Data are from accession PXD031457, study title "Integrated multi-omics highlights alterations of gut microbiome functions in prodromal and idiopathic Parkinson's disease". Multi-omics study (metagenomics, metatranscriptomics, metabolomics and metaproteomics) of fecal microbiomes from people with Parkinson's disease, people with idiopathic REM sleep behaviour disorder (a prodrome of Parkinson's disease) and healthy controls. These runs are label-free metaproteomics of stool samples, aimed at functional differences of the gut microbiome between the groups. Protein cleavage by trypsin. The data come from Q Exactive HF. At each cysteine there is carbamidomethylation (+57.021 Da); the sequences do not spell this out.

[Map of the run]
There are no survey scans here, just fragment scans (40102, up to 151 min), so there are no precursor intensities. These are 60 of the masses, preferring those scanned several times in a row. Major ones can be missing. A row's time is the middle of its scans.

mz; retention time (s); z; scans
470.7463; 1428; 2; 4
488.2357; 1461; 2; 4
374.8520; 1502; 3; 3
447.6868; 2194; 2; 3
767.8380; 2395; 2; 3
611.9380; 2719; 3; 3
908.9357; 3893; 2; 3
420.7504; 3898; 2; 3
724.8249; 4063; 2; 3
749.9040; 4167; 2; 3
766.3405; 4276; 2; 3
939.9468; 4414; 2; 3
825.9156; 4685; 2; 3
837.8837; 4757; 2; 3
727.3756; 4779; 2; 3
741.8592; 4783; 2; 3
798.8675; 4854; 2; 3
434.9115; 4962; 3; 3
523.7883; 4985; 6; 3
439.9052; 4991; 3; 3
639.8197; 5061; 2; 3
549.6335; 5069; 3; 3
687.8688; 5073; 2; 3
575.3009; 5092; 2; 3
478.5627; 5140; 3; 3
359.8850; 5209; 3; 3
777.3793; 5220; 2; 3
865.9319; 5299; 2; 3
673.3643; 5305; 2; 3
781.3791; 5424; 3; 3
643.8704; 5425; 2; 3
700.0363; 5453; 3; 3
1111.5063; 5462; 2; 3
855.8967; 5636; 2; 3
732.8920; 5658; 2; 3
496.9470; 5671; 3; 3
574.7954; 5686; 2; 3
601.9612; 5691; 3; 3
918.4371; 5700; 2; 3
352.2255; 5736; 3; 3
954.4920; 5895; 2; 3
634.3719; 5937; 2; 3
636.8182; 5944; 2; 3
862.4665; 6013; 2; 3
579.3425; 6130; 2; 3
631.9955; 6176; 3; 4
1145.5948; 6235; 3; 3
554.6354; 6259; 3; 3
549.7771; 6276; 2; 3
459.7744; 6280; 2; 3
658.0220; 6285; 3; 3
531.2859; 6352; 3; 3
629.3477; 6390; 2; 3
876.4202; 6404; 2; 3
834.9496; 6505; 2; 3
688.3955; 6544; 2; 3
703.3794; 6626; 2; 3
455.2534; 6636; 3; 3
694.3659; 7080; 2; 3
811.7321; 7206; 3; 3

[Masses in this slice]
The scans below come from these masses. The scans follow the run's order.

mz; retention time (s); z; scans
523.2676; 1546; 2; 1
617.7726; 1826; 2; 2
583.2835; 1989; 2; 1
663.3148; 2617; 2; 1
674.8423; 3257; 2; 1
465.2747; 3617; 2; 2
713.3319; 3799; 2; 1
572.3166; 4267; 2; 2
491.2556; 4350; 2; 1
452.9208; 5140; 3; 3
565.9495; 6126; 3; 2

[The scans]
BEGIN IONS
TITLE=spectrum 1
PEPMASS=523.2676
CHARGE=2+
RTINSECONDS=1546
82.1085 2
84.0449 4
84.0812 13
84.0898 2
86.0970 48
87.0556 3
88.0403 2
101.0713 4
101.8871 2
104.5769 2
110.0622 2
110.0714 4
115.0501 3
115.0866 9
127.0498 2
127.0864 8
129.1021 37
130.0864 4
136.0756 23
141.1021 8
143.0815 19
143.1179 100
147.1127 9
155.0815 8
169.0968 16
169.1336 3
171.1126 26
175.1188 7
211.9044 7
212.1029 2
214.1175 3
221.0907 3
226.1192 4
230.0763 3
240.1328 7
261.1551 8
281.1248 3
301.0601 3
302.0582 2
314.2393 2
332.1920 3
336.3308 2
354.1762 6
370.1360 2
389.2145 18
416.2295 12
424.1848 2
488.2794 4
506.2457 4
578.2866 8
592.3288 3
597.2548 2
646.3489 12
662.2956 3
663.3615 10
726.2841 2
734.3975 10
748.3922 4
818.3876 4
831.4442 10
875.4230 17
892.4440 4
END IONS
Identified fragments:
| m/z | ion |
|---|---|
| 147.11 | y1 +K |
| 261.16 | y2 +N |
| 332.19 | y3 +A |
| 389.21 | y4 +G |
| 488.28 | y5 +V |
| 646.35 | y7 +GT |
| 818.39 | y9 +GD |
| 875.42 | y10 +G |
| 171.11 | b2 +GL |
| 129.10 | y1-H2O |
| 130.09 | y1-NH3 |
| 143.12 | a2 |
| 115.05 | internal-GG |
| 230.08 | internal-GGD |
| 84.08 | K-NH3 immonium |
| 86.10 | L/I immonium |
| 87.06 | N immonium |
| 88.04 | D immonium |
Proposed peptide: GLGGDGTVGANK - 0.99

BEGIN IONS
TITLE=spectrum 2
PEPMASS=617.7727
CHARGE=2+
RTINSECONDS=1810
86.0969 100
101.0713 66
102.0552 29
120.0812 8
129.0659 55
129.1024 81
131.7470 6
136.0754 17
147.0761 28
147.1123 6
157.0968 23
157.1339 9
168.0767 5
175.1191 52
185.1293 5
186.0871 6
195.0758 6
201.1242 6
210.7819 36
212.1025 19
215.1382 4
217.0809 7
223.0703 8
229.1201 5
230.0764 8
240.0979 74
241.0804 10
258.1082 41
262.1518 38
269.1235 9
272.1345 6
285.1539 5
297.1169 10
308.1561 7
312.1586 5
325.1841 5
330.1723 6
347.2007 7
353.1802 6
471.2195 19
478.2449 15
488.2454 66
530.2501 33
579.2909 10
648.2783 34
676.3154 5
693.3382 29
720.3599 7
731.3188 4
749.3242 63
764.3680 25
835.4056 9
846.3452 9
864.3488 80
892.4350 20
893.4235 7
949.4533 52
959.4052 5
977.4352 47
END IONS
Identified fragments:
| m/z | ion |
|---|---|
| 175.12 | y1 +R |
| 262.15 | y2 +S |
| 488.25 | y4 +PE |
| 648.28 | y5 +C |
| 749.32 | y6 +T |
| 864.35 | y7 +D |
| 977.44 | y8 +L |
| 258.11 | b2 +EQ |
| 471.22 | y4-NH3 |
| 731.32 | y6-H2O |
| 846.35 | y7-H2O |
| 240.10 | b2-H2O |
| 241.08 | b2-NH3 |
| 353.18 | b3-H2O |
| 102.06 | a1 |
| 201.12 | internal-LD-CO |
| 217.08 | internal-DT |
| 229.12 | internal-LD |
| 86.10 | L/I immonium |
| 101.07 | Q immonium |
Proposed peptide: EQLDTCPESR - 0.99

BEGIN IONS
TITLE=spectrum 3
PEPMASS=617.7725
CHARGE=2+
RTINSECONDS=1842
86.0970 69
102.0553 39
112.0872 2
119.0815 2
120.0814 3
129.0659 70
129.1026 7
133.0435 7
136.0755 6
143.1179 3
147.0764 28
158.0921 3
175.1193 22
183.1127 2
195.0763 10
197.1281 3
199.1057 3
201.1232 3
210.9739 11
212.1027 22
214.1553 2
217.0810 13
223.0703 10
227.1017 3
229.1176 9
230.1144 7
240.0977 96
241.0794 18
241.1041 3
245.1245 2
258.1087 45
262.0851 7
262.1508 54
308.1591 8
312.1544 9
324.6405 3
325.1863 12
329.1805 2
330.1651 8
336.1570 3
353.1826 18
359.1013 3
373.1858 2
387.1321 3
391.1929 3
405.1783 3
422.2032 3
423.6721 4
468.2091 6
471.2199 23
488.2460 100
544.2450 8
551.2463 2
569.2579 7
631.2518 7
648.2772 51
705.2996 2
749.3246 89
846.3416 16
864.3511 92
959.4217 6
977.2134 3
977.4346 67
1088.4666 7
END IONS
The same precursor as scan 2. Shared peaks include that scan's b2, y1, y2, y4, y5, y6, y7 and y8.
Identified fragments:
| m/z | ion |
|---|---|
| 175.12 | y1 +R |
| 262.15 | y2 +S |
| 391.19 | y3 +E |
| 488.25 | y4 +P |
| 648.28 | y5 +C |
| 324.64 | y5++ |
| 749.32 | y6 +T |
| 864.35 | y7 +D |
| 977.43 | y8 +L |
| 258.11 | b2 +EQ |
| 158.09 | y1-NH3 |
| 245.12 | y2-NH3 |
| 373.19 | y3-H2O |
| 471.22 | y4-NH3 |
| 631.25 | y5-NH3 |
| 846.34 | y7-H2O |
| 423.67 | y7-H2O++ |
| 959.42 | y8-H2O |
| 1088.47 | y9-NH3 |
| 544.25 | y9-H2O++ |
| 240.10 | b2-H2O |
| 241.08 | b2-NH3 |
| 353.18 | b3-H2O |
| 468.21 | b4-H2O |
| 569.26 | b5-H2O |
| 102.06 | a1 |
| 230.11 | a2 |
| 199.11 | internal-PE-CO |
| 201.12 | internal-LD-CO |
| 217.08 | internal-DT |
| 227.10 | internal-PE |
| 229.12 | internal-LD |
| 262.09 | internal-TC |
| 312.15 | internal-LDT-H2O |
| 330.17 | internal-LDT |
| 387.13 | internal-CPE |
| 86.10 | L/I immonium |
| 112.09 | R-NH3 immonium |
| 133.04 | C(cam) immonium |
Proposed peptide: EQLDTCPESR - 0.99

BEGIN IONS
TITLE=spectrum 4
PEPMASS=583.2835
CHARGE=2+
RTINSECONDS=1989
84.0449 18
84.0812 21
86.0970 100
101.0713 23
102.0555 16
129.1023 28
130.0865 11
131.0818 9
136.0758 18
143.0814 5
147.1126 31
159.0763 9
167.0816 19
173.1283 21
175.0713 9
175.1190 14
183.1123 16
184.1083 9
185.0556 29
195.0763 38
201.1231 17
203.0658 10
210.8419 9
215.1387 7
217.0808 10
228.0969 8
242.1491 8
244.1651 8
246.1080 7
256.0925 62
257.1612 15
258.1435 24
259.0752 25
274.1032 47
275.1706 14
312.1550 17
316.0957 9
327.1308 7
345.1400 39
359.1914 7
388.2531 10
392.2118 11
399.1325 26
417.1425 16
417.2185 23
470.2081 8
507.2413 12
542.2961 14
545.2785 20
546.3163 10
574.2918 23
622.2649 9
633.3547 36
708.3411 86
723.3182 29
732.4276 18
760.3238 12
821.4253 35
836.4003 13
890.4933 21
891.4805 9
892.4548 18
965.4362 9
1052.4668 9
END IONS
Identified fragments:
| m/z | ion |
|---|---|
| 175.12 | y1 +R |
| 417.22 | y4 +GQG |
| 545.28 | y5 +Q |
| 708.34 | y6 +Y |
| 821.43 | y7 +I |
| 892.45 | y8 +A |
| 203.07 | b2 +DS |
| 274.10 | b3 +A |
| 345.14 | b4 +A |
| 185.06 | b2-H2O |
| 256.09 | b3-H2O |
| 327.13 | b4-H2O |
| 175.07 | a2 |
| 246.11 | a3 |
| 131.08 | internal-SA-CO |
| 143.08 | internal-AA |
| 159.08 | internal-SA |
| 84.04 | Q-NH3 immonium |
| 86.10 | L/I immonium |
| 101.07 | Q immonium |
| 136.08 | Y immonium |
Proposed peptide: DSAAIYQGQGR - 0.99

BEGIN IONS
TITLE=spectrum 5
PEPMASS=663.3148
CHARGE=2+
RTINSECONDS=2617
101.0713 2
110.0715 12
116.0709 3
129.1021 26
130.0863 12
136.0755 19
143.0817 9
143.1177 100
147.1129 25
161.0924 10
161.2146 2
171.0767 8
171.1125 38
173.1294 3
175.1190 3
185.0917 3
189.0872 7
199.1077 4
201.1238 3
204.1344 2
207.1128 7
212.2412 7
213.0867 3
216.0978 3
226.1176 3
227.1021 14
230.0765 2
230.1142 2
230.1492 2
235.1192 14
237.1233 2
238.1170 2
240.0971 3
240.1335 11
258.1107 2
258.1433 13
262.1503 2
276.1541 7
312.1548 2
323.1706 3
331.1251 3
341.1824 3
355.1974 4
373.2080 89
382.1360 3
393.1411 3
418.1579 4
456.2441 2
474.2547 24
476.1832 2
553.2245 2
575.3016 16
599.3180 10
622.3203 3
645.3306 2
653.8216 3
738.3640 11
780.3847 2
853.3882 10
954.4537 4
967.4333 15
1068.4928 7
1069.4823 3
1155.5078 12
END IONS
Identified fragments:
| m/z | ion |
|---|---|
| 147.11 | y1 +K |
| 276.15 | y2 +E |
| 373.21 | y3 +P |
| 474.25 | y4 +T |
| 575.30 | y5 +T |
| 738.36 | y6 +Y |
| 853.39 | y7 +D |
| 967.43 | y8 +N |
| 1068.49 | y9 +T |
| 1155.51 | y10 +S |
| 171.11 | b2 +GL |
| 258.14 | b3 +S |
| 129.10 | y1-H2O |
| 130.09 | y1-NH3 |
| 355.20 | y3-H2O |
| 456.24 | y4-H2O |
| 240.13 | b3-H2O |
| 341.18 | b4-H2O |
| 143.12 | a2 |
| 230.15 | a3 |
| 161.09 | internal-ST-CO |
| 171.08 | internal-ST-H2O |
| 173.13 | internal-LS-CO |
| 189.09 | internal-ST |
| 199.11 | internal-TP |
| 201.12 | internal-LS |
| 216.10 | internal-TN |
| 227.10 | internal-PE |
| 230.08 | internal-ND |
| 331.13 | internal-TND |
| 393.14 | internal-NDY |
| 418.16 | internal-STND |
| 136.08 | Y immonium |
Proposed peptide: GLSTNDYTTPEK - 0.99

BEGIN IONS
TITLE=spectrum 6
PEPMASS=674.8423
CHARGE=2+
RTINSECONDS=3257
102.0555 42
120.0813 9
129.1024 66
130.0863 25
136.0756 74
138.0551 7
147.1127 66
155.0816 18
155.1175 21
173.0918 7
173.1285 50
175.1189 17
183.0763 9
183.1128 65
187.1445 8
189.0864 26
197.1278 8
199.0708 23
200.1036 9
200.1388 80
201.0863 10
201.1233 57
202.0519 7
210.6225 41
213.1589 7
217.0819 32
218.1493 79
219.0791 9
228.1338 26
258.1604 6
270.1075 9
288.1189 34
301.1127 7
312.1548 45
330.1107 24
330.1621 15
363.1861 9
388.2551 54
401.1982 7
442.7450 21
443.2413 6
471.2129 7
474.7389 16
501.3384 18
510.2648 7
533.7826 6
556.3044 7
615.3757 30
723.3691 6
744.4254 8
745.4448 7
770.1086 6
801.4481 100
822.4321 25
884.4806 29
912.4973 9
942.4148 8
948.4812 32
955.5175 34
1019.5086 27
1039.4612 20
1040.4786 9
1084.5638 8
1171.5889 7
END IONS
Identified fragments: nothing assigned
Proposed peptide: unidentified

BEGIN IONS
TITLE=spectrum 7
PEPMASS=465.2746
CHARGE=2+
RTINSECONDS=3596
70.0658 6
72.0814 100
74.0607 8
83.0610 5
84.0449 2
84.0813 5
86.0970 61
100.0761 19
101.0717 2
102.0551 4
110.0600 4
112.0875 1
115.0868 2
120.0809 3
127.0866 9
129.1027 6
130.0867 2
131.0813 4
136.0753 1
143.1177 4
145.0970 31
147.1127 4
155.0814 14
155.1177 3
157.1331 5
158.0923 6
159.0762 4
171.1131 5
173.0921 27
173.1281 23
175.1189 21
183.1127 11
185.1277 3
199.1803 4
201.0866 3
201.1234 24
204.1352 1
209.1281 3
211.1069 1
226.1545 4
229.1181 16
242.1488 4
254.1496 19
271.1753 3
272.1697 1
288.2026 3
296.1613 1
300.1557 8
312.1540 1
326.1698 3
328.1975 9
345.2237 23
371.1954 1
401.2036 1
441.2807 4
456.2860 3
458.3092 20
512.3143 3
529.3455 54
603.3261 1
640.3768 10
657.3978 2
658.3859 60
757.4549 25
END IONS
Identified fragments:
| m/z | ion |
|---|---|
| 175.12 | y1 +R |
| 288.20 | y2 +L |
| 345.22 | y3 +G |
| 458.31 | y4 +L |
| 529.35 | y5 +A |
| 658.39 | y6 +E |
| 757.45 | y7 +V |
| 173.09 | b2 +AT |
| 401.20 | b4 +VE |
| 158.09 | y1-NH3 |
| 271.18 | y2-NH3 |
| 328.20 | y3-NH3 |
| 441.28 | y4-NH3 |
| 512.31 | y5-NH3 |
| 640.38 | y6-H2O |
| 155.08 | b2-H2O |
| 254.15 | b3-H2O |
| 145.10 | a2 |
| 143.12 | internal-LG-CO |
| 157.13 | internal-AL-CO |
| 171.11 | internal-LG |
| 173.13 | internal-TV-CO |
| 183.11 | internal-TV-H2O |
| 185.13 | internal-AL |
| 201.09 | internal-EA |
| 201.12 | internal-TV |
| 211.11 | internal-VE-H2O |
| 229.12 | internal-VE |
| 242.15 | internal-ALG |
| 300.16 | internal-VEA |
| 371.20 | internal-EALG |
| 72.08 | V immonium |
| 74.06 | T immonium |
| 84.04 | E-H2O immonium |
| 86.10 | L/I immonium |
| 102.06 | E immonium |
| 112.09 | R-NH3 immonium |
Proposed peptide: ATVEALGLR - 0.99

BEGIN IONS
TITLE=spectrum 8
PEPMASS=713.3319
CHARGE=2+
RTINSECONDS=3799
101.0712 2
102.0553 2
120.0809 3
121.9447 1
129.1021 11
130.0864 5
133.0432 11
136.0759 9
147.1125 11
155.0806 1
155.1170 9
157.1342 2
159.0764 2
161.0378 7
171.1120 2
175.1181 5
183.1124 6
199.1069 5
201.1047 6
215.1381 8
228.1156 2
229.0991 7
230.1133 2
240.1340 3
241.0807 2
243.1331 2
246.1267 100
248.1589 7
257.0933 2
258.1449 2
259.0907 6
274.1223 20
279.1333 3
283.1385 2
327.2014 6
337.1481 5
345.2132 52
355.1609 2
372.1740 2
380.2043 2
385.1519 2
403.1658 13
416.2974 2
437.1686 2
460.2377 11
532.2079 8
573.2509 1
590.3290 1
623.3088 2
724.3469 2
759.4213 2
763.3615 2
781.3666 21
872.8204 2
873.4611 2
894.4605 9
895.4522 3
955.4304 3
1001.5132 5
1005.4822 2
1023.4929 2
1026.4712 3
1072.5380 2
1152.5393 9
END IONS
Identified fragments:
| m/z | ion |
|---|---|
| 147.11 | y1 +K |
| 248.16 | y2 +T |
| 345.21 | y3 +P |
| 460.24 | y4 +D |
| 623.31 | y5 +Y |
| 724.35 | y6 +T |
| 781.37 | y7 +G |
| 894.46 | y8 +I |
| 1023.49 | y9 +E |
| 1152.54 | y10 +E |
| 274.12 | b2 +CI |
| 403.17 | b3 +E |
| 532.21 | b4 +E |
| 129.10 | y1-H2O |
| 130.09 | y1-NH3 |
| 327.20 | y3-H2O |
| 763.36 | y7-H2O |
| 1005.48 | y9-H2O |
| 385.15 | b3-H2O |
| 133.04 | a1 |
| 246.13 | a2 |
| 159.08 | internal-GT |
| 171.11 | internal-IG |
| 199.11 | internal-PT |
| 215.14 | internal-IE-CO |
| 241.08 | internal-EE-H2O |
| 243.13 | internal-IE |
| 259.09 | internal-EE |
| 372.17 | internal-IEE |
| 437.17 | internal-GTYD |
| 102.06 | E immonium |
| 136.08 | Y immonium |
Proposed peptide: CIEEIGTYDPTK - 0.99

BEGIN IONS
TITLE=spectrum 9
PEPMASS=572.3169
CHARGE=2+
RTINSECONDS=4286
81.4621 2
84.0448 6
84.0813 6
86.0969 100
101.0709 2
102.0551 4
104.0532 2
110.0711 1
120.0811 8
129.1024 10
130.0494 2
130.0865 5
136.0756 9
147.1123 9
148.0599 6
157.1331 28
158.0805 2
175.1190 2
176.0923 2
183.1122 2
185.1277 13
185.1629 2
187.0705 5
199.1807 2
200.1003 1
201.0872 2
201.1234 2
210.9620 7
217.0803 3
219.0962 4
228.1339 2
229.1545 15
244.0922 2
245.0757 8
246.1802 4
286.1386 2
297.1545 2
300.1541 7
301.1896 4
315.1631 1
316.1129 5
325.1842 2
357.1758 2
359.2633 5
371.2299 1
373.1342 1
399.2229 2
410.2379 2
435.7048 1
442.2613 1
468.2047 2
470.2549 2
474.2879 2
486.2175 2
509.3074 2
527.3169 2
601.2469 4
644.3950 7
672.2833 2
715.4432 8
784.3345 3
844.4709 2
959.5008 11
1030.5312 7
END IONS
Identified fragments:
| m/z | ion |
|---|---|
| 147.11 | y1 +K |
| 246.18 | y2 +V |
| 359.26 | y3 +L |
| 474.29 | y4 +D |
| 644.40 | y6 +GL |
| 844.47 | y8 +EA |
| 959.50 | y9 +D |
| 1030.53 | y10 +A |
| 185.13 | b2 +IA |
| 300.15 | b3 +D |
| 129.10 | y1-H2O |
| 130.09 | y1-NH3 |
| 229.15 | y2-NH3 |
| 157.13 | a2 |
| 187.07 | internal-AD |
| 201.09 | internal-EA |
| 217.08 | internal-DE-CO |
| 245.08 | internal-DE |
| 286.14 | internal-GLD |
| 316.11 | internal-ADE |
| 357.18 | internal-AGLD |
| 373.13 | internal-DEAG |
| 399.22 | internal-GLDL |
| 84.04 | E-H2O immonium |
| 84.08 | K-NH3 immonium |
| 86.10 | L/I immonium |
| 102.06 | E immonium |
Proposed peptide: IADEAGLDLVK - 0.99

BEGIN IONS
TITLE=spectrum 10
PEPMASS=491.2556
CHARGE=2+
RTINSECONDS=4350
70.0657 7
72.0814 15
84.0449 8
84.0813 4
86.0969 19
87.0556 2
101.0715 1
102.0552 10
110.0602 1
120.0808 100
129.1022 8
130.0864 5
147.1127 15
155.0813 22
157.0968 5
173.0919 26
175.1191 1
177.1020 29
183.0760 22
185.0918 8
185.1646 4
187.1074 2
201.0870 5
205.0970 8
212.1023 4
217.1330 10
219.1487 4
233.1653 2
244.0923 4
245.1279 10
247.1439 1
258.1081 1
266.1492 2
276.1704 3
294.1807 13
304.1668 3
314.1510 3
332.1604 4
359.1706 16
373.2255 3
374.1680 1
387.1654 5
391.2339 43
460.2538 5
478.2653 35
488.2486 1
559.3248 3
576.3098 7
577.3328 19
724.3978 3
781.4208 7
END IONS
Identified fragments:
| m/z | ion |
|---|---|
| 147.11 | y1 +K |
| 294.18 | y2 +F |
| 391.23 | y3 +P |
| 478.27 | y4 +S |
| 577.33 | y5 +V |
| 724.40 | y6 +F |
| 781.42 | y7 +G |
| 201.09 | b2 +EA |
| 258.11 | b3 +G |
| 129.10 | y1-H2O |
| 130.09 | y1-NH3 |
| 276.17 | y2-H2O |
| 373.23 | y3-H2O |
| 460.25 | y4-H2O |
| 559.32 | y5-H2O |
| 183.08 | b2-H2O |
| 387.17 | b4-H2O |
| 102.06 | a1 |
| 173.09 | a2 |
| 157.10 | internal-SP-CO |
| 177.10 | internal-GF-CO |
| 185.09 | internal-SP |
| 187.11 | internal-VS |
| 205.10 | internal-GF |
| 217.13 | internal-PF-CO |
| 219.15 | internal-FV-CO |
| 245.13 | internal-PF |
| 247.14 | internal-FV |
| 304.17 | internal-GFV |
| 314.15 | internal-SPF-H2O |
| 332.16 | internal-SPF |
| 70.07 | P immonium |
| 72.08 | V immonium |
| 84.04 | E-H2O immonium |
| 84.08 | K-NH3 immonium |
| 120.08 | F immonium |
Proposed peptide: EAGFVSPFK - 0.99

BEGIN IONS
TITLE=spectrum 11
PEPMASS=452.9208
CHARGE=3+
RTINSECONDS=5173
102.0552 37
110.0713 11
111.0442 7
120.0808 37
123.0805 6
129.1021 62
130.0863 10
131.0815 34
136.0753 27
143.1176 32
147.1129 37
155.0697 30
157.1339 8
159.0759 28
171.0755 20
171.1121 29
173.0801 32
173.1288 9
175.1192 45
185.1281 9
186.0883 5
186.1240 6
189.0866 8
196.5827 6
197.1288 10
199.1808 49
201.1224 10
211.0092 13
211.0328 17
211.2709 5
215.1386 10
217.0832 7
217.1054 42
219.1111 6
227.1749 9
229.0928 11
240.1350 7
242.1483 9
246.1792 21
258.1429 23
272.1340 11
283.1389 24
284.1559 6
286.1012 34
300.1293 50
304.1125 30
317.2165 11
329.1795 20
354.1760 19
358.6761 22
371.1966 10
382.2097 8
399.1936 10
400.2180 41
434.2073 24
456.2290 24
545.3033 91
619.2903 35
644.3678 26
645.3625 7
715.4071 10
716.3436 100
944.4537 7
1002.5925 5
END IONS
Identified fragments:
| m/z | ion |
|---|---|
| 147.11 | y1 +K |
| 246.18 | y2 +V |
| 317.22 | y3 +A |
| 545.30 | y6 +GGN |
| 644.37 | y7 +V |
| 715.41 | y8 +A |
| 159.08 | b2 +SA |
| 258.14 | b3 +V |
| 329.18 | b4 +A |
| 400.22 | b5 +A |
| 129.10 | y1-H2O |
| 130.09 | y1-NH3 |
| 240.14 | b3-H2O |
| 382.21 | b5-H2O |
| 131.08 | a2 |
| 229.09 | internal-GGN |
| 242.15 | internal-AVA |
| 300.13 | internal-GGNA |
| 102.06 | E immonium |
Proposed peptide: SAVAAIEAVGGNAVK - 0.99

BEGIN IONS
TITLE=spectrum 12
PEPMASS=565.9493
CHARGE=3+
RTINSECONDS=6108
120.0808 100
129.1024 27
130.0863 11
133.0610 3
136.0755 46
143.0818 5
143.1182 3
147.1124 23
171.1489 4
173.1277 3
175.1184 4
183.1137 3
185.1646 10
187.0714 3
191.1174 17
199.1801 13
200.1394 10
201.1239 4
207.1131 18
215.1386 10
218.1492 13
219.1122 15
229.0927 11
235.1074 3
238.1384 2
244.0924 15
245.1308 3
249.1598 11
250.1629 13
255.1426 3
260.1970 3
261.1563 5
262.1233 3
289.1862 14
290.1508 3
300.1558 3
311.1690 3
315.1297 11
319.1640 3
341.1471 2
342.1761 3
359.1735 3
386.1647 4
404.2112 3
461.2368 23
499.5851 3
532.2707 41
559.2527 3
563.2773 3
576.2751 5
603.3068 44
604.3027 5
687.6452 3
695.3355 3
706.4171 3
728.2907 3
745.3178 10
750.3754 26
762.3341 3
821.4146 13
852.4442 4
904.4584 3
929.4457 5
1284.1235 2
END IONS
Identified fragments:
| m/z | ion |
|---|---|
| 147.11 | y1 +K |
| 218.15 | y2 +A |
| 289.19 | y3 +A |
| 404.21 | y4 +D |
| 461.24 | y5 +G |
| 532.27 | y6 +A |
| 603.31 | y7 +A |
| 750.38 | y8 +F |
| 821.41 | y9 +A |
| 235.11 | b2 +AY |
| 576.28 | b5 +NNL |
| 762.33 | b7 +GE |
| 129.10 | y1-H2O |
| 130.09 | y1-NH3 |
| 200.14 | y2-H2O |
| 201.12 | y2-NH3 |
| 559.25 | b5-NH3 |
| 745.32 | b7-NH3 |
| 207.11 | a2 |
| 143.08 | internal-AA |
| 187.07 | internal-GE |
| 191.12 | internal-AF-CO |
| 219.11 | internal-AF |
| 229.09 | internal-NN |
| 244.09 | internal-AGD |
| 290.15 | internal-AFA |
| 300.16 | internal-LGE |
| 315.13 | internal-AAGD |
| 342.18 | internal-NNL |
| 120.08 | F immonium |
| 136.08 | Y immonium |
Proposed peptide: AYNNLGELAFAAGDAAK - 0.99

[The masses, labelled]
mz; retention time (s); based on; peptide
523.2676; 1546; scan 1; GLGGDGTVGANK
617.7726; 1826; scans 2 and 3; EQLDTCPESR
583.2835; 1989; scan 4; DSAAIYQGQGR
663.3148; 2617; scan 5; GLSTNDYTTPEK
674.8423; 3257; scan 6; unlabelled
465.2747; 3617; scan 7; ATVEALGLR
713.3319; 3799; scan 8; CIEEIGTYDPTK
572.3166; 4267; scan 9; IADEAGLDLVK
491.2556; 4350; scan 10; EAGFVSPFK
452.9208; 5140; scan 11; SAVAAIEAVGGNAVK
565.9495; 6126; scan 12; AYNNLGELAFAAGDAAK